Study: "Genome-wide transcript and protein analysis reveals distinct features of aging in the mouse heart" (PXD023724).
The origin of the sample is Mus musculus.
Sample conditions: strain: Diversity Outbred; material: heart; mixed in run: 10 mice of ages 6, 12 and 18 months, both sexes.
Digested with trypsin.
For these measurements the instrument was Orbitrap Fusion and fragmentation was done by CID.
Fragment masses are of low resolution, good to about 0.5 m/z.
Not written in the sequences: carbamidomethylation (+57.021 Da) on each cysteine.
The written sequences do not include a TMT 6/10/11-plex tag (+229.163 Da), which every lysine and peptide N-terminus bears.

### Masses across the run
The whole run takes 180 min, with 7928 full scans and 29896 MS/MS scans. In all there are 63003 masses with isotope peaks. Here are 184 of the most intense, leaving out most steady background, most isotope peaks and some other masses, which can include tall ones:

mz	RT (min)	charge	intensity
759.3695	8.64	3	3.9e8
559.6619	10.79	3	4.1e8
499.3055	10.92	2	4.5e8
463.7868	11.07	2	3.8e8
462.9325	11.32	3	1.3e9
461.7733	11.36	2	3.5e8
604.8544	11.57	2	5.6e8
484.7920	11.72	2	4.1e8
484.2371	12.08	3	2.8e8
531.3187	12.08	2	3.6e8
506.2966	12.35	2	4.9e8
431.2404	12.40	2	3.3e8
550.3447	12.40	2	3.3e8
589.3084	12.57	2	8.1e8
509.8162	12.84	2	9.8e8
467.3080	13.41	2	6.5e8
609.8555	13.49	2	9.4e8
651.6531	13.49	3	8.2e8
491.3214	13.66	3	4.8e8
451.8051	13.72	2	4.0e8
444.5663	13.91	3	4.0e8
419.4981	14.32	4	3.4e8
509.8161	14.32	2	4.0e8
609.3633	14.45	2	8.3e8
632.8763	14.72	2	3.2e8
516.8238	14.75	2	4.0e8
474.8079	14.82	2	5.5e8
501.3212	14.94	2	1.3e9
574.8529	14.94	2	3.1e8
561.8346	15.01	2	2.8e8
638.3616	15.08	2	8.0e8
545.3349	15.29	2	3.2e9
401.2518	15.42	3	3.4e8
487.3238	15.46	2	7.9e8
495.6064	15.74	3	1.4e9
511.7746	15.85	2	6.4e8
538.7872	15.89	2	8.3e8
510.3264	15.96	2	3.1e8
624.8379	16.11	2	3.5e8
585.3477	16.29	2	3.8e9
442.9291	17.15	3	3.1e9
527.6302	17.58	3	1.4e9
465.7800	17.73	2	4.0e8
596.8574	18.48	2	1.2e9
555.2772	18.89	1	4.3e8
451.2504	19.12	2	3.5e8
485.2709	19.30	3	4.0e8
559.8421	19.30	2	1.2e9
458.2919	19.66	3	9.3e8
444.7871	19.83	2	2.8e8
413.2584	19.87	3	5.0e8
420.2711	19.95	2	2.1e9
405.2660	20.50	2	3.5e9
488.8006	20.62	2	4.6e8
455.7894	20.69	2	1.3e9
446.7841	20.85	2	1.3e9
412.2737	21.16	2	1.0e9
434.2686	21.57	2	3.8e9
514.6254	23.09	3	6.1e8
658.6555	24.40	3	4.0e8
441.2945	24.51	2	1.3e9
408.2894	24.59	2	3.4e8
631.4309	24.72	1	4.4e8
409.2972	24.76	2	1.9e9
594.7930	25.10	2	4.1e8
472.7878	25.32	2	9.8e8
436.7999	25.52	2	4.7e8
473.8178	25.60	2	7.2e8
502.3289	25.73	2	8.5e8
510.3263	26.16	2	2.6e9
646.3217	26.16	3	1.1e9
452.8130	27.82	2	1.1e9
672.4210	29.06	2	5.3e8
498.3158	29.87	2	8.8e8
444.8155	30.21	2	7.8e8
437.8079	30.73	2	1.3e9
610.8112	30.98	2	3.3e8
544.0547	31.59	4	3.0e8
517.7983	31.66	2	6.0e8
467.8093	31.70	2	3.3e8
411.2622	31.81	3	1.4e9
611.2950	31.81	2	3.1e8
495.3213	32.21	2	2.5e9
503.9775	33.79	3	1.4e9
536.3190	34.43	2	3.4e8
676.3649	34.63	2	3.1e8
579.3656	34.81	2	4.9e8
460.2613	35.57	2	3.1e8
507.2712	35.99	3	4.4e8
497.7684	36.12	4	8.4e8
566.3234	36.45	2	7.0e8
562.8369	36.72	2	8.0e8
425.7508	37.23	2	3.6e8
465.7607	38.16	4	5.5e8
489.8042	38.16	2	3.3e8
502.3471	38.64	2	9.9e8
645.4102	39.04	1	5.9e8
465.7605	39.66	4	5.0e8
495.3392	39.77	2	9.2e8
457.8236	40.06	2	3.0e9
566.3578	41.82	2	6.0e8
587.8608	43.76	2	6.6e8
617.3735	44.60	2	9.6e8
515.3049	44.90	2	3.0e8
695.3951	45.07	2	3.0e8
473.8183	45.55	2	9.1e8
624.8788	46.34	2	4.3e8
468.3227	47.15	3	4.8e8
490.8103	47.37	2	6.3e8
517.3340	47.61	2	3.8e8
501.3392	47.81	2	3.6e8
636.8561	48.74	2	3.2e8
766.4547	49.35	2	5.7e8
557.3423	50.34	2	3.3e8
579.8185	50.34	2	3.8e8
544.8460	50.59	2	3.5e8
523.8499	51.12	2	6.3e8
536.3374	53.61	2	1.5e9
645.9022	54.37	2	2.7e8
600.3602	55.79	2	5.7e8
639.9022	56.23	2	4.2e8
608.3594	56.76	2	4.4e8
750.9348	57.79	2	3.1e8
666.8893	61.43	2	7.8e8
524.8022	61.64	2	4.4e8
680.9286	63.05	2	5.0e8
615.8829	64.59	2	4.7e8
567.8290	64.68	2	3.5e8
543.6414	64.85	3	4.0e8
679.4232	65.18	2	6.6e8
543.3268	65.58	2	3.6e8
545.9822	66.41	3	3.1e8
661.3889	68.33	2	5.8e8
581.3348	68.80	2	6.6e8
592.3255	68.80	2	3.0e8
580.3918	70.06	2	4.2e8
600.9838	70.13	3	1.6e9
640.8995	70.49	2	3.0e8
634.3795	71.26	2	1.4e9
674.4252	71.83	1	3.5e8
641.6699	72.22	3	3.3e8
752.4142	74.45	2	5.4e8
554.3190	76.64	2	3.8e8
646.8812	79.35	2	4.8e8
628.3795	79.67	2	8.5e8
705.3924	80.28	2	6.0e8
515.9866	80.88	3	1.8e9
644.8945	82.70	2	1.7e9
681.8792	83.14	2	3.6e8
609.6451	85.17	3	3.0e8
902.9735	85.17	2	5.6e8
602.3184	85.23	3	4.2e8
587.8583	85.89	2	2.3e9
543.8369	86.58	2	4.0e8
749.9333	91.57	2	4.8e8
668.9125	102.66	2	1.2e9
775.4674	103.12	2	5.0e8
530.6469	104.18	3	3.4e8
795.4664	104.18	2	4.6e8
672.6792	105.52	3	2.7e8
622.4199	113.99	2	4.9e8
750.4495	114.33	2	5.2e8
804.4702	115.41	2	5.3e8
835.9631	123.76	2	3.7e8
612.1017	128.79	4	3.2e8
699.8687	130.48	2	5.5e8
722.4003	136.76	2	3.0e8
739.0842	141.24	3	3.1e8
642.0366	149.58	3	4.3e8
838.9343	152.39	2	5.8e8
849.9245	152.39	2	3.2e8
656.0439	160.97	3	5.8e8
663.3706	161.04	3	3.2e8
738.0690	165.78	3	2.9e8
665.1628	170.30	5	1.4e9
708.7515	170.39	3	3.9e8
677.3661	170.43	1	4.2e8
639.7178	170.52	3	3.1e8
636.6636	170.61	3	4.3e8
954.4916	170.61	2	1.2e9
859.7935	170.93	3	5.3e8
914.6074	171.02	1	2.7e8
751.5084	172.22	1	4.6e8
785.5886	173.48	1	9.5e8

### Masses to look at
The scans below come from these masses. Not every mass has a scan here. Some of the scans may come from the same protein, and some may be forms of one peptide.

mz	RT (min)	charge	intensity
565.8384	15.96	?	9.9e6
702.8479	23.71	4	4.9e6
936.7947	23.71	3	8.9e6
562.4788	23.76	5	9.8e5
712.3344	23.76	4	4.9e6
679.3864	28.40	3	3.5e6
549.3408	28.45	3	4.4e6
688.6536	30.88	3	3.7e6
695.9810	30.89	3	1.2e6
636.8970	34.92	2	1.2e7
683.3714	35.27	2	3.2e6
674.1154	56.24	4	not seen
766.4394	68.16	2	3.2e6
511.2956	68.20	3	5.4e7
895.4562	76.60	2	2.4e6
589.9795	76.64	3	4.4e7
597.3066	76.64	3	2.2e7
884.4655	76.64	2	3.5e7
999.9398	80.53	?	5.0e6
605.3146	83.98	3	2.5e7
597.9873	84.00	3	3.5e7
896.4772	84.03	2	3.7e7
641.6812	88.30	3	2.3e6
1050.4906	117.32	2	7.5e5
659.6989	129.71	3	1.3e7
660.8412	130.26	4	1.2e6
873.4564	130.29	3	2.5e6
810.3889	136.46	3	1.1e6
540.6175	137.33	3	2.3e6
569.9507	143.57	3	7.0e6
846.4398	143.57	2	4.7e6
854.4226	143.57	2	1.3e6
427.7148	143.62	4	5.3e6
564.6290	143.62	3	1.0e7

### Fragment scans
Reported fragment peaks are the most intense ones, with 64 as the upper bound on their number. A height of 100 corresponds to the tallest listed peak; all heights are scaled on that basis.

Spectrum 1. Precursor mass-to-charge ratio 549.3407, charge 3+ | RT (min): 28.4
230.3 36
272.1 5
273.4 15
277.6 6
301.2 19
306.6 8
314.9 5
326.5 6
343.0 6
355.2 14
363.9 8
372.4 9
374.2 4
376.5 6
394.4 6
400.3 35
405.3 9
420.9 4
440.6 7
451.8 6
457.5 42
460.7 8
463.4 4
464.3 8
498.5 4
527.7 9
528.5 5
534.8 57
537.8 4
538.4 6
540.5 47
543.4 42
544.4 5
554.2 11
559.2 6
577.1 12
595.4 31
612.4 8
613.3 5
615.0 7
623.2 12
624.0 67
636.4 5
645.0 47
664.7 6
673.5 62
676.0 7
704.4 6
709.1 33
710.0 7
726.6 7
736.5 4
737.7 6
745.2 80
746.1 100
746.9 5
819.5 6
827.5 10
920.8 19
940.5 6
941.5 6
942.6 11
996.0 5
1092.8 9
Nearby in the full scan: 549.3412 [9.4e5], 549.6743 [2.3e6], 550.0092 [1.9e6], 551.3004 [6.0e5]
Labelled peaks:
ion	m/z
y(1) +K	376.5
y(4) +PPR	726.6
y(4)^2	363.9
y(5) +T	827.5
y(7)^2 +PA	498.5
y(8) +P	1092.8
y(9)^2 +P	595.4
y(10)^2 +G	624.0
y(11)^2 +V	673.5
b(1) +A	301.2
b(2) +V	400.3
b(3) +G	457.5
b(4) +P	554.2
b(7) +PPA	819.5
b(8)^2 +T	460.7
y(3)-17	612.4
a(1)	273.4
a(2)	372.4
parent-18^3	543.4
Possible peptides:
* AVGPPPATPPRK (confidence 99%)
Protein: Striated muscle-specific serine/threonine-protein kinase (Speg, Q62407)

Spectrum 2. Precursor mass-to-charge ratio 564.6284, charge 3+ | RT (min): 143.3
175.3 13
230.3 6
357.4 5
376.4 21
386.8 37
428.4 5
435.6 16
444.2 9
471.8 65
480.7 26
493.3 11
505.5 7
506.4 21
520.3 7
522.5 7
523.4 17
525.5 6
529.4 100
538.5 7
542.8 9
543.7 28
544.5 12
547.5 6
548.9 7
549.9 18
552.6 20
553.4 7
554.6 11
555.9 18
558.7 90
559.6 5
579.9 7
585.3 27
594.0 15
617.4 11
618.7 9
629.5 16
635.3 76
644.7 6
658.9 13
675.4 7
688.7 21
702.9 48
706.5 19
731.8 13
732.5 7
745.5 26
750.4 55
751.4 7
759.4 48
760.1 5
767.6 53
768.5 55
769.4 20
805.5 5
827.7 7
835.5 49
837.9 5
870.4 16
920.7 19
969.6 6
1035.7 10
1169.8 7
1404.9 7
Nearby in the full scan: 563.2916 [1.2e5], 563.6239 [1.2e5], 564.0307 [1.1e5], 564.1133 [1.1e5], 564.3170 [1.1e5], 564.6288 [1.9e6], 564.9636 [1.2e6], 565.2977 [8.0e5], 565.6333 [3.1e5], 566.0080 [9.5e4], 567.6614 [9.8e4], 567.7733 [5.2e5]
Labelled peaks:
ion	m/z
y(1) +R	175.3
y(4) +AFI	506.4
y(5) +E	635.3
y(6) +D	750.4
y(7)^2 +D(na)	444.2
y(10)^2 +SYV	618.7
y(11)^2 +L	675.4
b(3) +LLS	543.7
b(4) +Y	706.5
b(5) +V	805.5
b(6)^2 +D(na)	471.8
b(7)^2 +D	529.4
b(8)^2 +E	594.0
b(9)^2 +A	629.5
b(10) +F	1404.9
b(10)^2	702.9
b(11)^2 +I	759.4
y(5)-18	617.4
y(6)-18	732.5
y(7)-17	870.4
b(3)-18	525.5
b(7)-18^2	520.3
a(2)	428.4
y(3) or y(7)-18^2	435.6
parent-18^3	558.7
b(3) M+1	544.5
y(6) M+1	751.4
Possible peptides:
* LLSYVDDEAFIR, carrying a sodium ion in place of a proton (+21.982 Da) at an undetermined site (confidence 90%)
Protein: Glycogen phosphorylase, muscle form (Pygm, Q9WUB3)

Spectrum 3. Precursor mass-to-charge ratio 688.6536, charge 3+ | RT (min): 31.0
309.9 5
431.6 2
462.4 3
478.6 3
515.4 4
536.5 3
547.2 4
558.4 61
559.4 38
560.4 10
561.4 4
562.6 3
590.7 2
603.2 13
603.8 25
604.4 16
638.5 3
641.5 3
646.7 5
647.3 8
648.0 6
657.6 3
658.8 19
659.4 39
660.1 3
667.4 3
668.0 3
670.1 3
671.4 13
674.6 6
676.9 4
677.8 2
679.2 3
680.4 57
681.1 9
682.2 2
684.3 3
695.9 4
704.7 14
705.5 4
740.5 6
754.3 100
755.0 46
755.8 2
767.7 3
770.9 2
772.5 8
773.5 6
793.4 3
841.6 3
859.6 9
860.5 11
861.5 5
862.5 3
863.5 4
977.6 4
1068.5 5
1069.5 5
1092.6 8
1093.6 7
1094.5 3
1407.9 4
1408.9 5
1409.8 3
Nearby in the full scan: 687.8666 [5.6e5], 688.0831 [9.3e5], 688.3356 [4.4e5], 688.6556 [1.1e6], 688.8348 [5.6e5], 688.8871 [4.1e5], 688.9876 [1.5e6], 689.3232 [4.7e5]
Labelled peaks:
ion	m/z
y(5)	558.4
y(7) +DV	772.5
y(8) +S	859.6
y(16)^2	860.5
b(7)	977.6
b(8) +D	1092.6
b(9)^2 +I	603.2
b(11) +SD	1407.9
b(11)^2	704.7
b(12)^2 +V	754.3
Possible peptides:
* DSETAEDDISDVPGTQR (confidence 99%)
Protein: Striated muscle-specific serine/threonine-protein kinase (Speg, Q62407)

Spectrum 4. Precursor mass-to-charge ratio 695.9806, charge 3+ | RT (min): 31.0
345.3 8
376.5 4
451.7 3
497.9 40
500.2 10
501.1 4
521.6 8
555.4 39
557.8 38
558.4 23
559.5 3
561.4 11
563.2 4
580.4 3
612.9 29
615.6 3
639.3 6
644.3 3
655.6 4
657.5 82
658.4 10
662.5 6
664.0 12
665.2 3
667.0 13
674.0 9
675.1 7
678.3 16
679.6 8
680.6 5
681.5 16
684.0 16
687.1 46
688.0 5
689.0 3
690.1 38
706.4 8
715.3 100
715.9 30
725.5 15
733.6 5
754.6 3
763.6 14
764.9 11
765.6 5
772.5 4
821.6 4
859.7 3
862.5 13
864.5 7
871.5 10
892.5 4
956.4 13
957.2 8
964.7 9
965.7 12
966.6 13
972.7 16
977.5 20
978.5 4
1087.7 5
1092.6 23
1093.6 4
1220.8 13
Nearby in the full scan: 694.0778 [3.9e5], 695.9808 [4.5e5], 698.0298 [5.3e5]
Relative to scan 3, this peptide measures about 21.98 Da heavier. Shared peaks include scan 3's b(7), y(5), y(7) and y(8). Shifted by that mass, divided by the ion's charge: that scan's b(11)^2 to 715.3, b(12)^2 to 764.9, y(16)^2 to 871.5.
Labelled peaks:
ion	m/z
y(5)	558.4
y(6) +V	657.5
y(7) +D	772.5
y(8) +S	859.7
y(9) +I	972.7
y(10)^2 +D(na)	555.4
y(11)^2 +D	612.9
y(14)^2 +TAE	763.6
y(16)^2 +SE	871.5
b(1) +D	345.3
b(3) +SE	561.4
b(4) +T	662.5
b(5) +A	733.6
b(6) +E	862.5
b(7) +D	977.5
b(8)^2 +D(na)	557.8
b(11)^2 +ISD	715.3
b(12)^2 +V	764.9
b(15)^2 +PGT	892.5
b(16)^2 +Q	956.4
y(10)-17	1092.6
b(11)-18^2	706.4
parent-18^3	690.1
y(5) M+1	559.5
y(6) M+1	658.4
b(7) M+1	978.5
y(10)-17 M+1	1093.6
Possible peptides:
* DSETAEDDISDVPGTQR, carrying a sodium ion in place of a proton (+21.982 Da) at an undetermined site (confidence 90%)
Protein: Striated muscle-specific serine/threonine-protein kinase (Speg, Q62407)

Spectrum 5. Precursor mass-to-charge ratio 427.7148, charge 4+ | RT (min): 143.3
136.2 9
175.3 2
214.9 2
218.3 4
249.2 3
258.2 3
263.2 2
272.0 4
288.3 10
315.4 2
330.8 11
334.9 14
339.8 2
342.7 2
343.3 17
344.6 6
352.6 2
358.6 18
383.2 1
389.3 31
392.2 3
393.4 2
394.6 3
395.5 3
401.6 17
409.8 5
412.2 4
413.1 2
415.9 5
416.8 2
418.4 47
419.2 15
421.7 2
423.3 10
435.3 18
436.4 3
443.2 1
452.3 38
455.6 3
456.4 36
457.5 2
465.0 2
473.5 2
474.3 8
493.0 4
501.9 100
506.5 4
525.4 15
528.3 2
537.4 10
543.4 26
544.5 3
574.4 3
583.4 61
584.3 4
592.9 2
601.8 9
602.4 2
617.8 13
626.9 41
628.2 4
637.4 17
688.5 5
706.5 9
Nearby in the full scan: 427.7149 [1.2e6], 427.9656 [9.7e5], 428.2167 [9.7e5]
Relative to scan 2, the neutral mass is about 15.97 Da heavier. Recurring here: that scan's b(3), b(4) and y(4). Shifted by that mass, divided by the ion's charge: scan 2's b(7)^2 to 537.4, b(8)^2 to 601.8, b(9)^2 to 637.4, y(7)^2 to 452.3, y(10)^2 to 626.9.
Labelled peaks:
ion	m/z
y(2) +IR	288.3
y(3) +F	435.3
y(3)^2	218.3
y(4) +A	506.5
y(7)^2 +DD(ca)E	452.3
y(8)^2 +V	501.9
y(9)^2 +Y	583.4
y(10)^2 +S	626.9
b(1) +L	343.3
b(2) +L	456.4
b(3) +S	543.4
b(4) +Y	706.5
b(7)^2 +VDD(ca)	537.4
b(8)^2 +E	601.8
b(9)^2 +A	637.4
y(10)-18^2	617.8
b(3)-18	525.4
b(4)-18	688.5
parent-18^4	423.3
immonium Y	136.2
y(3) M+1	436.4
b(2) M+1	457.5
b(3) M+1	544.5
Possible peptides:
* LLSYVDDEAFIR with a calcium ion in place of two protons (+37.947 Da); the site is not settled (confidence 90%)
Protein: Glycogen phosphorylase, muscle form (Pygm, Q9WUB3)

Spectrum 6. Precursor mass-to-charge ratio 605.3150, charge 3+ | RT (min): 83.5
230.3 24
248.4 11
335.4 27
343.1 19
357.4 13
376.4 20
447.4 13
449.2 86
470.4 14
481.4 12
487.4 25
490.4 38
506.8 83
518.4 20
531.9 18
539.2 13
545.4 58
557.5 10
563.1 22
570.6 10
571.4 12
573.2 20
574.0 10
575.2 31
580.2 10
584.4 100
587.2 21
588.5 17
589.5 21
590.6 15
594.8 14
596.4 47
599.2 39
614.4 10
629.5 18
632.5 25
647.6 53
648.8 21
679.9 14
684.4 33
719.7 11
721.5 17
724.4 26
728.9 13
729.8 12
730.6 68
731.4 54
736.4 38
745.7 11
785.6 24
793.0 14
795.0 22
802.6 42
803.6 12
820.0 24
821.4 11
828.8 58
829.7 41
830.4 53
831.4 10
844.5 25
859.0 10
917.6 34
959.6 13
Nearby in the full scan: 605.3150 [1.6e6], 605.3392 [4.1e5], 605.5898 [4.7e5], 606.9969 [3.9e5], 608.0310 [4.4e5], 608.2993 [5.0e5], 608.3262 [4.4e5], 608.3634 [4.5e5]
Labelled peaks:
ion	m/z
y(1) +K	376.4
y(2) +A	447.4
y(3) +A	518.4
y(6)^2 +LDE(na)	449.2
y(7)^2 +D	506.8
y(10)^2 +ACD	679.9
y(11)^2 +L	736.4
b(1) +I	343.1
b(5)	802.6
b(6) +D	917.6
b(9)^2 +LDE(na)	648.8
b(10)^2 +A	684.4
b(5) M+1	803.6
Possible peptides:
* ILACDDLDEAAK with a sodium ion in place of a proton (+21.982 Da) (unlocalised) (confidence 90%)
Protein: Succinate--CoA ligase [ADP-forming] subunit beta, mitochondrial (Sucla2, Q9Z2I9)

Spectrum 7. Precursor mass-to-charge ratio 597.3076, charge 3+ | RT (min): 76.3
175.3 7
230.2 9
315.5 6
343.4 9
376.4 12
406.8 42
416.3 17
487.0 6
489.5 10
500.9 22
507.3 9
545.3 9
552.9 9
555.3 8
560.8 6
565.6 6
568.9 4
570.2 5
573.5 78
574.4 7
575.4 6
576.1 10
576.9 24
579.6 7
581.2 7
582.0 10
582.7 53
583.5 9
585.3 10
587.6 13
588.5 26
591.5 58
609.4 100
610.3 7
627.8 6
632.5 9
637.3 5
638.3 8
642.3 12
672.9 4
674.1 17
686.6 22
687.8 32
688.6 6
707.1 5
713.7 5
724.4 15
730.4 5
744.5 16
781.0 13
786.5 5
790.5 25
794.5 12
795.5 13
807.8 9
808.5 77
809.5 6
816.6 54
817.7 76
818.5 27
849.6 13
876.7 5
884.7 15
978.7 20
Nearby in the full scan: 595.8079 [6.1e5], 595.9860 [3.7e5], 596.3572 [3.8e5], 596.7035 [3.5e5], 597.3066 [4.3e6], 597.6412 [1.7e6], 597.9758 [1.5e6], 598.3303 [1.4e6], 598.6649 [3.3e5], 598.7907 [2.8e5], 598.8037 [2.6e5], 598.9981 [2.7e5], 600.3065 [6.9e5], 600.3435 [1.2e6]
Labelled peaks:
ion	m/z
y(1) +R	175.3
y(3) +IQ	416.3
y(7)^2	406.8
y(9)^2 +YE	552.9
y(10)^2 +I	609.4
y(11)^2 +E	674.1
y(12)^2 +T	724.4
b(1) +I	343.4
b(3) +TE	573.5
b(4) +I	686.6
b(5) +Y	849.6
b(6) +E	978.7
b(8)^2 +GT	568.9
b(10)^2 +SE(na)	687.8
b(11)^2 +I	744.5
b(12)^2 +Q	808.5
y(5)-17	637.3
y(7)-18	794.5
y(7)-17	795.5
parent-18^3	591.5
b(3) M+1	574.4
Possible peptides:
* ITEIYEGTSEIQR + a sodium ion in place of a proton (+21.982 Da) (site open) (confidence 90%)
Protein: Short-chain specific acyl-CoA dehydrogenase, mitochondrial (Acads, Q07417)

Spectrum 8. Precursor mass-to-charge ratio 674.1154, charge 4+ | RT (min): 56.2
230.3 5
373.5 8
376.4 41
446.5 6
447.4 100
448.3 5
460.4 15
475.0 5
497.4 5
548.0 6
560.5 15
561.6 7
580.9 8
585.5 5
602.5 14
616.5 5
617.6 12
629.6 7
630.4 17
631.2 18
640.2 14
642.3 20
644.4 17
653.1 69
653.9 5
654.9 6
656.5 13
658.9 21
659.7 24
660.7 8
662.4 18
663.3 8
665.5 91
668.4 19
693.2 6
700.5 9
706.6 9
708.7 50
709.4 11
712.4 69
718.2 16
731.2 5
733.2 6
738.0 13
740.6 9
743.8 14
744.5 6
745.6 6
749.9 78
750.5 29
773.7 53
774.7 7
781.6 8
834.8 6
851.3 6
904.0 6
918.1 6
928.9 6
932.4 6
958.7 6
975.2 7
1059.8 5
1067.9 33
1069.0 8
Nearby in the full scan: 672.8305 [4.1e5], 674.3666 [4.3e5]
Labelled peaks:
ion	m/z
y(1) +K	376.4
y(2) +A	447.4
y(3) +L	560.5
y(4) +G	617.6
y(5)^2 +Q	373.5
y(7)^2 +TM(ox)	497.4
y(8)^2 +T	548.0
y(10)^2 +PS	640.2
y(11)^2 +R	718.2
y(15)^2	918.1
b(4)	644.4
b(10)^2	630.4
b(11)^2 +R	708.7
b(16)^2	975.2
b(18)^2 +QG	1067.9
y(2) M+1	448.3
y(3) M+1	561.6
Possible peptides:
* TITVSQDEGVRPSTTM(ox)QGLAK (confidence 99%)
Protein: 3-ketoacyl-CoA thiolase A, peroxisomal (Acaa1a, Q921H8) (or a close relative)

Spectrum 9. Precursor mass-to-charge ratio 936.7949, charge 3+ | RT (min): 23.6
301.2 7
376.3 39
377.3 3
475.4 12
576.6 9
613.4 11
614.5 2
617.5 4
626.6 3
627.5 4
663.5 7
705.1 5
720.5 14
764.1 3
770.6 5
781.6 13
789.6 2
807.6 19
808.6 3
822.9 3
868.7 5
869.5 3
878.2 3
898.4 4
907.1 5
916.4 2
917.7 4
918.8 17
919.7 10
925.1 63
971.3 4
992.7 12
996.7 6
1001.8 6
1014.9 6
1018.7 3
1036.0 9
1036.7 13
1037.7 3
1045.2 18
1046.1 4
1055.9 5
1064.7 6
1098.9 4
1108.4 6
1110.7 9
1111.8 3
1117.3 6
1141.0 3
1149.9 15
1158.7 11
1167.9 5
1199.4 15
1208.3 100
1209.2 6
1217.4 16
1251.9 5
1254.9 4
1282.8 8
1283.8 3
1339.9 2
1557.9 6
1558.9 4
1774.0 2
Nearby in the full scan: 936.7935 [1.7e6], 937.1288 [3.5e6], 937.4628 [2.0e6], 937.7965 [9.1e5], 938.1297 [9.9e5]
Labelled peaks:
ion	m/z
y(1) +K	376.3
y(2) +V	475.4
y(3) +T	576.6
y(4) +S	663.5
y(5) +G	720.5
y(6) +S	807.6
y(8) +TQ	1036.7
y(10) +SQ	1251.9
y(10)^2	626.6
y(13)^2 +GSM	764.1
y(16)^2 +NGD	907.1
y(18)^2 +GA	971.3
y(21)^2 +PAS	1098.9
y(24)^2 +PNT	1254.9
b(1) +A	301.2
b(4) +PNT	613.4
b(6) +PA	781.6
b(7) +S	868.7
b(9) +GA	996.7
b(10) +N	1110.7
b(12) +GD	1282.8
b(13) +G	1339.9
b(15) +SM	1557.9
b(16)^2 +S	822.9
b(19)^2 +QTQ	1001.8
b(20)^2 +S	1045.2
b(22)^2 +GS	1117.3
b(24)^2 +TV	1217.4
y(6)-18	789.6
y(7)-18	917.7
y(7)-17	918.8
y(8)-18	1018.7
b(14)-18^2	705.1
b(15)-18^2	770.6
b(19)-18^2	992.7
b(20)-18^2	1036.0
b(21)-18^2	1064.7
b(23)-18^2	1158.7
b(24)-18^2	1208.3
y(1) M+1	377.3
b(4) M+1	614.5
y(6) M+1	808.6
b(7) M+1	869.5
y(7)-17 M+1	919.7
y(8) M+1	1037.7
b(10) M+1	1111.8
b(12) M+1	1283.8
b(15) M+1	1558.9
Possible peptides:
* APNTPASGANGDGSMSQTQSGSTVK (confidence 99%)
Protein: Protease 1 (P15636, Achromobacter lyticus), a common contaminant

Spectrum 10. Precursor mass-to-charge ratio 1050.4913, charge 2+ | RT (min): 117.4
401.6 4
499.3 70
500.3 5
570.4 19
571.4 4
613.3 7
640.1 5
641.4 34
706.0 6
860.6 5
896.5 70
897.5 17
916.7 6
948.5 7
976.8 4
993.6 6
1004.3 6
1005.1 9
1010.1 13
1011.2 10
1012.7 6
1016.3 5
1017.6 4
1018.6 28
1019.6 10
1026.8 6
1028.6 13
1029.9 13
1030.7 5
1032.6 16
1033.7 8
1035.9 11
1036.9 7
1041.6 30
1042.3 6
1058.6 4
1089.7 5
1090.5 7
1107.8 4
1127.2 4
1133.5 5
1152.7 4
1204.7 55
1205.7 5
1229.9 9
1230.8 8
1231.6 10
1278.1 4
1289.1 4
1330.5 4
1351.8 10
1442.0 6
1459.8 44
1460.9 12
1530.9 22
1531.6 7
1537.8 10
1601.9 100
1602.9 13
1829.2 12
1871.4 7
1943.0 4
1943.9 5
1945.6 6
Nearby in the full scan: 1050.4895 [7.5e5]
Labelled peaks:
ion	m/z
y(6)	896.5
y(9) +GYD	1231.6
y(11) +PM	1459.8
y(12) +A	1530.9
y(13) +A	1601.9
b(3) +PGD	499.3
b(4) +A	570.4
b(5) +A	641.4
b(9)	1089.7
b(10) +D	1204.7
b(11) +F	1351.8
b(12) +W	1537.8
b(14) +YQ	1829.2
y(7)-18	993.6
a(5)	613.3
parent-18^2	1041.6
b(3) M+1	500.3
b(4) M+1	571.4
y(6) M+1	897.5
b(10) M+1	1205.7
y(11) M+1	1460.9
y(13) M+1	1602.9
Possible peptides:
* PGDAAPMGYDFWYQPR (confidence 99%)
Protein: Methanethiol oxidase (Selenbp1, P17563)

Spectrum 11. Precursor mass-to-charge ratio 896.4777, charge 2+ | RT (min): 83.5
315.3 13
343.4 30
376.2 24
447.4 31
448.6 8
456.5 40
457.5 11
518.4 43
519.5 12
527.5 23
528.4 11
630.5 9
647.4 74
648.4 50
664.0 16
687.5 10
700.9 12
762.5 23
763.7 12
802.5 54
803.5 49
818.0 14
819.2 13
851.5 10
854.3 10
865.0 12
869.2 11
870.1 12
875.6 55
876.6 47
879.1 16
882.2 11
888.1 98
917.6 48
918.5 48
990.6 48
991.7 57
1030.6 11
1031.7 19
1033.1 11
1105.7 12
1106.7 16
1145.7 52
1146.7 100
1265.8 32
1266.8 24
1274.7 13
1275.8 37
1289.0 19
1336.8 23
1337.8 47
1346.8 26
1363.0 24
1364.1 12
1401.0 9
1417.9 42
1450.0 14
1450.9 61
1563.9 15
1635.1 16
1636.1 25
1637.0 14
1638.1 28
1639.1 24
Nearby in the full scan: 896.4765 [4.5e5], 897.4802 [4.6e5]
Compared with scan 6, the neutral mass is about 21.98 Da lighter. Shared peaks include that scan's b(1), b(5), b(6), y(1), y(2) and y(3).
Labelled peaks:
ion	m/z
y(1) +K	376.2
y(2) +A	447.4
y(3) +A	518.4
y(4) +E	647.4
y(5) +D	762.5
y(6) +L	875.6
y(7) +D	990.6
y(8) +D	1105.7
y(9) +C	1265.8
y(10) +A	1336.8
b(1) +I	343.4
b(2) +L	456.5
b(3) +A	527.5
b(4) +C	687.5
b(5) +D	802.5
b(6) +D	917.6
b(7) +L	1030.6
b(8) +D	1145.7
b(9) +E	1274.7
y(4)-17	630.5
a(1)	315.3
y(2) M+1	448.6
b(2) M+1	457.5
y(3) M+1	519.5
y(9) M+1	1266.8
Possible peptides:
* ILACDDLDEAAK (confidence 99%)
Protein: Succinate--CoA ligase [ADP-forming] subunit beta, mitochondrial (Sucla2, Q9Z2I9)

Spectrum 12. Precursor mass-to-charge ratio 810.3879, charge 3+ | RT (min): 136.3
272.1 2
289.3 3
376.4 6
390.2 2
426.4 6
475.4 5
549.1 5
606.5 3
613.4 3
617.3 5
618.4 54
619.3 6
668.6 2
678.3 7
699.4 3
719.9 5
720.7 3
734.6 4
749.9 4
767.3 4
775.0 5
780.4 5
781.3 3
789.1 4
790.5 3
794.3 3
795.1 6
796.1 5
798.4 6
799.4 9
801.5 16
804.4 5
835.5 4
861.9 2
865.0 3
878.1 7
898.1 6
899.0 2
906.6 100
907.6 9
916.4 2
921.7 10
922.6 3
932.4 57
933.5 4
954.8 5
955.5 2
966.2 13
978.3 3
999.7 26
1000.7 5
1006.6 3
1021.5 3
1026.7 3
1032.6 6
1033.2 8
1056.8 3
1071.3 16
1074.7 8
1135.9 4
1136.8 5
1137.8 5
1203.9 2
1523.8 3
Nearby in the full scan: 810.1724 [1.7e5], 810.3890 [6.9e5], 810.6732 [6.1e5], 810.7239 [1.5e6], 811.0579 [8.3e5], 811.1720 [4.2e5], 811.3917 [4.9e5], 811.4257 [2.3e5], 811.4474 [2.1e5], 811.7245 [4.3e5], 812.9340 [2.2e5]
Labelled peaks:
ion	m/z
y(2) +NR	289.3
y(9)	1074.7
y(13)^2	801.5
y(15)^2 +PI	906.6
b(1) +C	390.2
b(3) +ID	618.4
b(12)^2	865.0
b(13)^2 +L	921.7
b(15)^2 +IG	1006.6
b(16)^2 +E	1071.3
y(2)-17	272.1
b(11)-18^2	799.4
b(3) M+1	619.3
Possible peptides:
* CIDPISCEEPYLLIGENR with a sodium ion in place of a proton (+21.982 Da); the site is not settled (confidence 40%)
Protein: Fibulin-5 (Fbln5, Q9WVH9), if the peptide is right

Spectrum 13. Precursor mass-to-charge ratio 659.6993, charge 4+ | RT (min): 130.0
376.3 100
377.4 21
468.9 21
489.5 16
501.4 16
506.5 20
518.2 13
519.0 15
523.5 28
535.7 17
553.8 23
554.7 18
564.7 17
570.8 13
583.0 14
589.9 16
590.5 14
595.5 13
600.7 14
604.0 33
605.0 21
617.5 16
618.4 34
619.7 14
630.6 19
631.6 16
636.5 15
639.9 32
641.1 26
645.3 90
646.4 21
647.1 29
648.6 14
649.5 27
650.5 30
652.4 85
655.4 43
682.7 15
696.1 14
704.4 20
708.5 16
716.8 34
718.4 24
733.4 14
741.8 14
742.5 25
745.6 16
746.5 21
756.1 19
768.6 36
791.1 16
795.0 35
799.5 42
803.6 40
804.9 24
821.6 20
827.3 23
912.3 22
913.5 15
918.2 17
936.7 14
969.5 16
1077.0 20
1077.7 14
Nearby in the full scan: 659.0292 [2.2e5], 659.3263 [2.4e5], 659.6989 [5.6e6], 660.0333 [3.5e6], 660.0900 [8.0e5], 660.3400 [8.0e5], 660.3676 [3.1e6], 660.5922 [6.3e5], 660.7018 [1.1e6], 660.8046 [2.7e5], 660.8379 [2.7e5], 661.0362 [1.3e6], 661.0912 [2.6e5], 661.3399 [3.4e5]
Labelled peaks: -
Possible peptides: no peptide assigned

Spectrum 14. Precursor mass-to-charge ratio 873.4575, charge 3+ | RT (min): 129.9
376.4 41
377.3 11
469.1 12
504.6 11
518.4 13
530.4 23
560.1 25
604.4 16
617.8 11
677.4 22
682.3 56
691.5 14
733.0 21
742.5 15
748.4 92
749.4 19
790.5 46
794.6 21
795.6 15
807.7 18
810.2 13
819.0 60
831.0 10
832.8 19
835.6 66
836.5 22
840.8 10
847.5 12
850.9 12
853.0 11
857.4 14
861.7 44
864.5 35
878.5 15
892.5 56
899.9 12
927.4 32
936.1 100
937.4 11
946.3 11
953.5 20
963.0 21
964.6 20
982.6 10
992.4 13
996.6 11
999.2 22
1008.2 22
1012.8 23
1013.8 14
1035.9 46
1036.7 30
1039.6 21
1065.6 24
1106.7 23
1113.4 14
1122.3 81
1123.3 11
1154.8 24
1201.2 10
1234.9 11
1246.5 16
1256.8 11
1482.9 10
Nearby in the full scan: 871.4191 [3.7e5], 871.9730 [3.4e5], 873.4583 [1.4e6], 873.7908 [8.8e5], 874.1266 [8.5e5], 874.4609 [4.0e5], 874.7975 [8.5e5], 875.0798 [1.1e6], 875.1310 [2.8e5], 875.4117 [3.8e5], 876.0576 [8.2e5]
Labelled peaks:
ion	m/z
y(1) +K	376.4
y(3) +DL	604.4
y(4) +S	691.5
y(5) +G	748.4
y(6) +S	835.6
y(7) +F	982.6
y(8) +G	1039.6
y(9) +D	1154.8
y(16)^2	963.0
b(5)	807.7
b(6)^2 +E	469.1
b(7) +V	1035.9
b(7)^2	518.4
b(8) +A	1106.7
b(9) +Q	1234.9
b(10)^2 +E	682.3
b(11)^2 +T	733.0
b(12)^2 +D	790.5
b(13)^2 +G	819.0
b(14)^2 +F	892.5
b(15)^2 +S	936.1
b(17)^2 +GS	1008.2
b(18)^2 +D	1065.6
b(19)^2 +L	1122.3
b(13)-18^2	810.2
b(17)-18^2	999.2
b(16)^2 or y(7)-18	964.6
y(1) M+1	377.3
y(5) M+1	749.4
y(6) M+1	836.5
b(7) M+1	1036.7
Possible peptides:
* HVDLLEVAQETDGFSGSDLK (confidence 99%)
Protein: Outer mitochondrial transmembrane helix translocase (Atad1, Q9D5T0)

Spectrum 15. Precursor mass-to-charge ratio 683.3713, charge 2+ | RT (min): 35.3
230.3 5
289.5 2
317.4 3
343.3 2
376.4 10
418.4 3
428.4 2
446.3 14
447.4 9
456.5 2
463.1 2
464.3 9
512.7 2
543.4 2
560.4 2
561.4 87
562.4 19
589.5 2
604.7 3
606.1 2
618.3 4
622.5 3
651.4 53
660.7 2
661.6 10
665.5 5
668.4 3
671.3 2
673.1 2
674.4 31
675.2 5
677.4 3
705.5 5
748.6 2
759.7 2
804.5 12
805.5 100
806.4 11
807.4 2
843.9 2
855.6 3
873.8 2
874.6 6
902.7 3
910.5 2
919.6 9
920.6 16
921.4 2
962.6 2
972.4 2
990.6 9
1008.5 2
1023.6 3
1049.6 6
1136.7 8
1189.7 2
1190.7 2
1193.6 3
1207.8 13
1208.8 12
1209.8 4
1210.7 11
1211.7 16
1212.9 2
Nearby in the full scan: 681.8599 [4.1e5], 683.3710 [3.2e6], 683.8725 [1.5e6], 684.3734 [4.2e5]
Labelled peaks:
ion	m/z
y(1) +K	376.4
y(2) +W	562.4
y(3) +V	661.6
y(4) +S	748.6
y(5) +G	805.5
y(6) +N(deam)	920.6
y(7) +E	1049.6
b(1) +S	317.4
b(2) +E	446.3
b(3) +N(deam)	561.4
b(4) +G	618.3
b(5) +S	705.5
b(6) +V	804.5
b(7) +W	990.6
y(6)-18	902.7
b(3)-18	543.4
a(2)	418.4
a(5)	677.4
parent-18^2	674.4
y(5) M+1	806.4
Possible peptides:
* SEN(deam)GSVWK (confidence 98%)
Protein: Ankyrin-1 (Ank1, Q02357)

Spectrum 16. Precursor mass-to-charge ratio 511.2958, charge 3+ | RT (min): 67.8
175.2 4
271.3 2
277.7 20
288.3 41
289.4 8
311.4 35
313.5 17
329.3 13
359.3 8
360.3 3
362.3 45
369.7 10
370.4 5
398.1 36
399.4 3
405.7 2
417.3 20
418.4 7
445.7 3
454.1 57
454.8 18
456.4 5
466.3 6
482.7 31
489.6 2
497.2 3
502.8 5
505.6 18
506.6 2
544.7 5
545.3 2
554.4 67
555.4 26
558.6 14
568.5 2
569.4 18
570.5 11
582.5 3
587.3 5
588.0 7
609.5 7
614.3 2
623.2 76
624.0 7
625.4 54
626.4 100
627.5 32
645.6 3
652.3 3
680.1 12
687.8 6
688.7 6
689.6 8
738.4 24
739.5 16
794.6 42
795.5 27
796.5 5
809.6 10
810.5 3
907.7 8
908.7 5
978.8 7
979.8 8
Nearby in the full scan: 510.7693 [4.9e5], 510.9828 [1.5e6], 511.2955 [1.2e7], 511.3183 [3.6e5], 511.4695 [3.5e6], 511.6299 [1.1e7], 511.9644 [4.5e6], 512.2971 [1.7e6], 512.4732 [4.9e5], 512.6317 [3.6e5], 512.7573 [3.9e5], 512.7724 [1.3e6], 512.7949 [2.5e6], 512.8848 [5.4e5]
Labelled peaks:
ion	m/z
y(1) +R	175.2
y(2) +L	288.3
y(3) +E	417.3
y(4) +H	554.4
y(4)^2	277.7
y(5) +A	625.4
y(5)^2	313.5
y(6) +L	738.4
y(6)^2	369.7
y(7) +A	809.6
y(8)^2 +P	454.1
y(9)^2 +G	482.7
y(11)^2 +PL	587.3
b(1) +E	359.3
b(2) +P	456.4
b(3) +L	569.4
b(4) +G	626.4
b(5)^2 +P	362.3
b(6) +A	794.6
b(6)^2	398.1
b(7) +L	907.7
b(9)^2 +AH	558.6
b(10)^2 +E	623.2
y(3)-18	399.4
parent-18^3	505.6
y(3) M+1	418.4
y(4) M+1	555.4
b(4) M+1	627.5
b(6) M+1	795.5
y(7) M+1	810.5
b(7) M+1	908.7
Possible peptides:
* EPLGPALAHELR (confidence 99%)
Protein: Methanethiol oxidase (Selenbp1, P17563) (or a close relative)

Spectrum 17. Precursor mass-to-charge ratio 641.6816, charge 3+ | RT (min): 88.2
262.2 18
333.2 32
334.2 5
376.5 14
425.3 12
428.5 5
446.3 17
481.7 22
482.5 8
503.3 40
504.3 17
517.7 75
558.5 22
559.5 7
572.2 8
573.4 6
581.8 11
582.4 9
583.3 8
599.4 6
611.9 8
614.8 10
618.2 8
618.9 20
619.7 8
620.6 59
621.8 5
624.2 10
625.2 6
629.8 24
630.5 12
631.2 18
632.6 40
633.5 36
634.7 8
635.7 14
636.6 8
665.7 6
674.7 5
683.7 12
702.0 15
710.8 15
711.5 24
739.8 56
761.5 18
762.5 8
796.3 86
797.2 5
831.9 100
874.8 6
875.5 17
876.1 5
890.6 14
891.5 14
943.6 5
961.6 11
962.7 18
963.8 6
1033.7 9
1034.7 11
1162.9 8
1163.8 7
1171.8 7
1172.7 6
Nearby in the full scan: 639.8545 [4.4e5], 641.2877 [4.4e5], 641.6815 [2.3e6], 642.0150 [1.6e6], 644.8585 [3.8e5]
Labelled peaks:
ion	m/z
y(2) +SR	262.2
y(3) +A	333.2
y(4) +L	446.3
y(5) +G	503.3
y(6) +E	632.6
y(7) +E	761.5
y(8) +E	890.6
y(9) +A	961.6
y(11) +PL	1171.8
y(13)^2 +PP	683.7
b(3) +LNT	558.5
b(7)	962.7
b(8) +A	1033.7
b(8)^2	517.7
b(9) +E	1162.9
b(12)^2 +EEG	739.8
b(13)^2 +L	796.3
b(14)^2 +A	831.9
y(9)-18	943.6
b(11)-18^2	702.0
parent-18^3	635.7
y(5) M+1	504.3
b(3) M+1	559.5
y(7) M+1	762.5
b(7) M+1	963.8
b(9) M+1	1163.8
y(11) M+1	1172.7
Possible peptides:
* LNTPPPLAEEEGLASR (confidence 99%)
Protein: Ankyrin-1 (Ank1, Q02357)

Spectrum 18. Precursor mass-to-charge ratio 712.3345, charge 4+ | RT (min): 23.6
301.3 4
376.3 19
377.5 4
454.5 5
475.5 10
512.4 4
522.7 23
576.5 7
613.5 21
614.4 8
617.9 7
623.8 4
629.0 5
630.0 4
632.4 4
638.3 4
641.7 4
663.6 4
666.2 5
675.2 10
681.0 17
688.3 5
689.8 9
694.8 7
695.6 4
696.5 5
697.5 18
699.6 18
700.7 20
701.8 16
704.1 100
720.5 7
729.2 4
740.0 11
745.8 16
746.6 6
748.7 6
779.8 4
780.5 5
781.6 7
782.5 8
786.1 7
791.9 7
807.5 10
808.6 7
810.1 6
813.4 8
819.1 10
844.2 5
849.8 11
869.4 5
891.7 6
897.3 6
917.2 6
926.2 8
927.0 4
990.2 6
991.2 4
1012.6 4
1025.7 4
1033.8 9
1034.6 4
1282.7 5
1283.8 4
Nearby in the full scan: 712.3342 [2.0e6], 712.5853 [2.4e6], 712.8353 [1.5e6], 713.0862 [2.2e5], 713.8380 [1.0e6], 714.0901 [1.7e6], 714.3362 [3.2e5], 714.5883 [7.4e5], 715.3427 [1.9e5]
Labelled peaks: -
Possible peptides: unknown

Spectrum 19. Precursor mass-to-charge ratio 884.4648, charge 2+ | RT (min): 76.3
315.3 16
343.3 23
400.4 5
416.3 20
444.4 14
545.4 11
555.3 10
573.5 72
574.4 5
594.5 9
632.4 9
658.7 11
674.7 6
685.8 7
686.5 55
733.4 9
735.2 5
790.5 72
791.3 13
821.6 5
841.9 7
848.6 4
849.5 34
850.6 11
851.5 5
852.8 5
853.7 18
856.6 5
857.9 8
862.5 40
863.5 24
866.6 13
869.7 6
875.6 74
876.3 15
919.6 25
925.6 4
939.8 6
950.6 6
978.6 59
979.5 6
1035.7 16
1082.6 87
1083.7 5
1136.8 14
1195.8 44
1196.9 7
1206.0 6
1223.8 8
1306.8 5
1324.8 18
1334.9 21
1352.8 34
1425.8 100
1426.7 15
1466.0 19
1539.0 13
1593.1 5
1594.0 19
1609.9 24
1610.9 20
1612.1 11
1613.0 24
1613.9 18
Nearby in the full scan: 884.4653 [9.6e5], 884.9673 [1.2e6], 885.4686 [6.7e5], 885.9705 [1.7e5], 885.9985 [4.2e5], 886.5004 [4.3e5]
Compared with scan 7, the neutral mass is about 21.99 Da lighter. Shared peaks include scan 7's b(1), b(3), b(4), b(5), b(6) and y(3).
Labelled peaks:
ion	m/z
y(3) +IQR	416.3
y(5) +SE	632.4
y(6) +T	733.4
y(7) +G	790.5
y(8) +E	919.6
y(9) +Y	1082.6
y(10) +I	1195.8
y(11) +E	1324.8
y(12) +T	1425.8
b(1) +I	343.3
b(2) +T	444.4
b(3) +E	573.5
b(4) +I	686.5
b(5) +Y	849.5
b(6) +E	978.6
b(7) +G	1035.7
b(8) +T	1136.8
b(9) +S	1223.8
b(10) +E	1352.8
b(11) +I	1466.0
b(12) +Q	1594.0
y(11)-18	1306.8
b(3)-18	555.3
b(10)-18	1334.9
a(1)	315.3
a(4)	658.7
a(5)	821.6
a(6)	950.6
y(4) or a(3)	545.4
parent-18^2	875.6
b(3) M+1	574.4
y(7) M+1	791.3
b(5) M+1	850.6
b(6) M+1	979.5
y(9) M+1	1083.7
y(10) M+1	1196.9
y(12) M+1	1426.7
Possible peptides:
* ITEIYEGTSEIQR (confidence 99%)
Protein: Short-chain specific acyl-CoA dehydrogenase, mitochondrial (Acads, Q07417)

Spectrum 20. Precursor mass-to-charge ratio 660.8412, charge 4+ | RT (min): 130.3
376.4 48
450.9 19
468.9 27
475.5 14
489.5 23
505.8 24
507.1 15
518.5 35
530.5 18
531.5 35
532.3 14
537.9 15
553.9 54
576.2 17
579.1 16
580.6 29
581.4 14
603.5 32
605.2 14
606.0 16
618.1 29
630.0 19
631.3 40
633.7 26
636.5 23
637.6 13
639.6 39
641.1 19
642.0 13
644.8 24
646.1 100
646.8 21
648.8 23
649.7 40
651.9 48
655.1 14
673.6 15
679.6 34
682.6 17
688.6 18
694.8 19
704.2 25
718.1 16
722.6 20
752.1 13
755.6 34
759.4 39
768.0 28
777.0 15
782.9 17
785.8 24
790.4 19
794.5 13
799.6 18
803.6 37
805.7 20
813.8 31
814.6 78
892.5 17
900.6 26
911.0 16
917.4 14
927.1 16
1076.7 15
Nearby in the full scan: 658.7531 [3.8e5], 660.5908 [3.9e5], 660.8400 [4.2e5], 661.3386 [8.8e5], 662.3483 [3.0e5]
Labelled peaks: -
Possible peptides: no peptide assigned

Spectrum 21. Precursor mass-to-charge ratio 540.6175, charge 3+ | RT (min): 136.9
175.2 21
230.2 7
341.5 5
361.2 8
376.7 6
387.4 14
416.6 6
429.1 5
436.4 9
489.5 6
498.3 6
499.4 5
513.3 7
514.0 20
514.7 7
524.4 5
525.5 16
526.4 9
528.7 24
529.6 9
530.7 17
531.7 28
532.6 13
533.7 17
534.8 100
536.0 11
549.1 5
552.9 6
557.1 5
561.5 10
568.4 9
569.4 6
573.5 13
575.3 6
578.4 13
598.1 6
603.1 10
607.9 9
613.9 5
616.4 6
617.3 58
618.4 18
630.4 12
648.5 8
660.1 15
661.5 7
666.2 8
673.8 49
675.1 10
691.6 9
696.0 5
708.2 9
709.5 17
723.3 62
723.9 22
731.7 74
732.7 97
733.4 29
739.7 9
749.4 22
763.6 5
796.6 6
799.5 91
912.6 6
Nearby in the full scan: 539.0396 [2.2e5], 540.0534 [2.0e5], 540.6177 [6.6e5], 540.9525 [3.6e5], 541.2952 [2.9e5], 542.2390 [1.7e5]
Labelled peaks:
ion	m/z
y(1) +R	175.2
y(3) +IV	387.4
y(7)^2	436.4
y(9)^2 +GM	530.7
y(11)^2 +IS	630.4
b(1) +M	361.2
b(3) +IS	561.5
b(5) +GM	749.4
b(6) +Y	912.6
b(7)^2 +L	513.3
b(9)^2 +GE(na)	617.3
b(10)^2 +I	673.8
b(11)^2 +V	723.3
y(5)-17	578.4
parent-18^3	534.8
Possible peptides:
* MISGMYLGEIVR, carrying a sodium ion in place of a proton (+21.982 Da) at an undetermined site (confidence 90%)
Protein: Hexokinase-1 (Hk1, P17710) (or a close relative)

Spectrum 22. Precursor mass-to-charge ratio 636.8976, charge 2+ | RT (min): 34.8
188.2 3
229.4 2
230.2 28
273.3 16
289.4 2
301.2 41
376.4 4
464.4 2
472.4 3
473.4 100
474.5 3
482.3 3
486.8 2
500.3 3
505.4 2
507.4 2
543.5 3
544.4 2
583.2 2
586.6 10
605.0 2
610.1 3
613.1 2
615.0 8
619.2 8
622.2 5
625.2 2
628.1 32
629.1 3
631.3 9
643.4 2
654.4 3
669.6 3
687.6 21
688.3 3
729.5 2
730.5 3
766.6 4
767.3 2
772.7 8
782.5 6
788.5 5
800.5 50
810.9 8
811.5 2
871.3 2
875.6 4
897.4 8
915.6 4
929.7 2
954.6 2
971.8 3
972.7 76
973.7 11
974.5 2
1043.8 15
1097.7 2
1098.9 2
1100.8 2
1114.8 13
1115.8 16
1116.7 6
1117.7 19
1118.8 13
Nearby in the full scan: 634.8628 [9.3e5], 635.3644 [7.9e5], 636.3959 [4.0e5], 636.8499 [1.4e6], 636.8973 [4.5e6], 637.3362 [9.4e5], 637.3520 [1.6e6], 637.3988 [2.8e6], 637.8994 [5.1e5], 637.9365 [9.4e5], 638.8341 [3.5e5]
Labelled peaks:
ion	m/z
y(1) +K	376.4
y(2) +P	473.4
y(5) +TTI	788.5
y(6) +S	875.6
y(7) +P	972.7
b(1) +A	301.2
b(6)	800.5
b(7) +P	897.4
y(7)-18	954.6
b(6)-18	782.5
a(1)	273.3
a(6)	772.7
y(3) or b(4)	586.6
y(4) or b(5)	687.6
parent-18^2	628.1
y(2) M+1	474.5
y(7) M+1	973.7
Possible peptides:
* APSTTIPK (confidence 99%)
Protein: Nascent polypeptide-associated complex subunit alpha, muscle-specific form (Naca, P70670)

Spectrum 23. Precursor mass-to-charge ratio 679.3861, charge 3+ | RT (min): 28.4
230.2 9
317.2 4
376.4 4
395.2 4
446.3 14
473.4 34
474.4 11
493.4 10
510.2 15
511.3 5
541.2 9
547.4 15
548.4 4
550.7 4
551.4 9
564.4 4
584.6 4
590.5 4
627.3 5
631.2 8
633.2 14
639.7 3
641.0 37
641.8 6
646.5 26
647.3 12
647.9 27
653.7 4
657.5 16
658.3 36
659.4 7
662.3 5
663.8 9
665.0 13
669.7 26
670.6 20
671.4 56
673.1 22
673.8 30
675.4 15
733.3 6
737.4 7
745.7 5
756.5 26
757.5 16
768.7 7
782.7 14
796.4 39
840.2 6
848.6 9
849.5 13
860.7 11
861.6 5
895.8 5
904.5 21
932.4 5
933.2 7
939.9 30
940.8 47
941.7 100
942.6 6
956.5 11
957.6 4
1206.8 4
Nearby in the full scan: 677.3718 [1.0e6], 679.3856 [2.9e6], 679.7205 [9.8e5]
Labelled peaks:
ion	m/z
y(1) +K	376.4
y(2) +P	473.4
y(5) +PSV	756.5
y(8)^2 +PAR	541.2
y(9)^2 +S	584.6
y(10)^2 +P	633.2
y(12)^2 +QP	745.7
y(13)^2 +T	796.4
y(14)^2 +E	860.7
b(1) +S	317.2
b(2) +E	446.3
b(3) +T	547.4
b(4) +Q	675.4
b(7) +PPS	956.5
b(10)^2 +PAR	641.0
b(13)^2 +PSV	782.7
b(4)-18	657.5
b(4)-17	658.3
parent-18^3	673.8
y(2) M+1	474.4
b(3) M+1	548.4
y(5) M+1	757.5
b(7) M+1	957.6
Possible peptides:
* SETQPPSPARPSVPK (confidence 99%)
Protein: Striated muscle-specific serine/threonine-protein kinase (Speg, Q62407)

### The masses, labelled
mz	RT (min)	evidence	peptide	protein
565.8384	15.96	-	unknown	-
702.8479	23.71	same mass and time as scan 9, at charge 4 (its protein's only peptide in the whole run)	APNTPASGANGDGSMSQTQSGSTVK	Protease 1 (P15636) of Achromobacter lyticus, a contaminant (rests on one peptide)
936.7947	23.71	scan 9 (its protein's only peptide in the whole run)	APNTPASGANGDGSMSQTQSGSTVK	Protease 1 (P15636) of Achromobacter lyticus, a contaminant (rests on one peptide)
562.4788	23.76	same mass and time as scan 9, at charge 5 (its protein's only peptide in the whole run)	APNTPASGANGDGSMSQTQSGSTVK	Protease 1 (P15636) of Achromobacter lyticus, a contaminant (rests on one peptide)
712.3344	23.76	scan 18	unknown	-
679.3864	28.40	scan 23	SETQPPSPARPSVPK	Speg
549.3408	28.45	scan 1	AVGPPPATPPRK	Speg
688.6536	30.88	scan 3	DSETAEDDISDVPGTQR	Speg
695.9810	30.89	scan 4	DSETAEDDISDVPGTQR, carrying a sodium ion in place of a proton (+21.982 Da) at an undetermined site	Speg
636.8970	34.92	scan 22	APSTTIPK	Naca
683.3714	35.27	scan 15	SEN(deam)GSVWK	Ank1
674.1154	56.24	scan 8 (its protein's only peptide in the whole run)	TITVSQDEGVRPSTTM(ox)QGLAK	Acaa1a (or a close relative) (rests on one peptide)
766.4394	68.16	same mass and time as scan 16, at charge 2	EPLGPALAHELR	Selenbp1 (or a close relative)
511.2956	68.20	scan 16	EPLGPALAHELR	Selenbp1 (or a close relative)
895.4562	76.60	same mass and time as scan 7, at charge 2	ITEIYEGTSEIQR with a sodium ion in place of a proton (+21.982 Da); the site is not settled	Acads
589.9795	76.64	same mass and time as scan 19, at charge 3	ITEIYEGTSEIQR	Acads
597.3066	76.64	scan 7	ITEIYEGTSEIQR with a sodium ion in place of a proton (+21.982 Da); the site is not settled	Acads
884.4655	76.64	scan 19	ITEIYEGTSEIQR	Acads
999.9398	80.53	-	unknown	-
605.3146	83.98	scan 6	ILACDDLDEAAK and a sodium ion in place of a proton (+21.982 Da), position not fixed by the fragments	Sucla2
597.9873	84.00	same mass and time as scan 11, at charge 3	ILACDDLDEAAK	Sucla2
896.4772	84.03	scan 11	ILACDDLDEAAK	Sucla2
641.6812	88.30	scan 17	LNTPPPLAEEEGLASR	Ank1
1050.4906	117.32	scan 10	PGDAAPMGYDFWYQPR	Selenbp1
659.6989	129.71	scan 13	unknown	-
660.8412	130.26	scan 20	unknown	-
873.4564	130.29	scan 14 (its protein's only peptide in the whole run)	HVDLLEVAQETDGFSGSDLK	Atad1 (rests on one peptide)
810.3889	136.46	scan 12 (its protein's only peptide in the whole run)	CIDPISCEEPYLLIGENR with a sodium ion in place of a proton (+21.982 Da) (unlocalised) (only a guess)	Fbln5, if the peptide is right (rests on one peptide)
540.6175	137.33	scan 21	MISGMYLGEIVR, carrying a sodium ion in place of a proton (+21.982 Da) at an undetermined site	Hk1 (or a close relative)
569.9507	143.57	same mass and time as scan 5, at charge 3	LLSYVDDEAFIR + a calcium ion in place of two protons (+37.947 Da) (site open)	Pygm
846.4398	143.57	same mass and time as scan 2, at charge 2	LLSYVDDEAFIR, carrying a sodium ion in place of a proton (+21.982 Da) at an undetermined site	Pygm
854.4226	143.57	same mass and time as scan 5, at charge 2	LLSYVDDEAFIR plus a calcium ion in place of two protons (+37.947 Da), site not determined	Pygm
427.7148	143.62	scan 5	LLSYVDDEAFIR and a calcium ion in place of two protons (+37.947 Da), position not fixed by the fragments	Pygm
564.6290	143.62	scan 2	LLSYVDDEAFIR, carrying a sodium ion in place of a proton (+21.982 Da) at an undetermined site	Pygm

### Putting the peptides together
- Scans 1, 3, 4 and 23: 3 peptides of Striated muscle-specific serine/threonine-protein kinase (Speg, Q62407). These scans cover residues 132-148, 2176-2190 and 2840-2851 of its 3262 residues.
- Scans 10 and 16: 2 peptides of Methanethiol oxidase (Selenbp1, P17563). These scans cover residues 180-195 and 449-460 of its 472 residues. 1 of the peptides could also come from a close relative.
- Scans 15 and 17: 2 peptides of Ankyrin-1 (Ank1, Q02357). These scans cover residues 955-970 and 1007-1014 of its 1862 residues.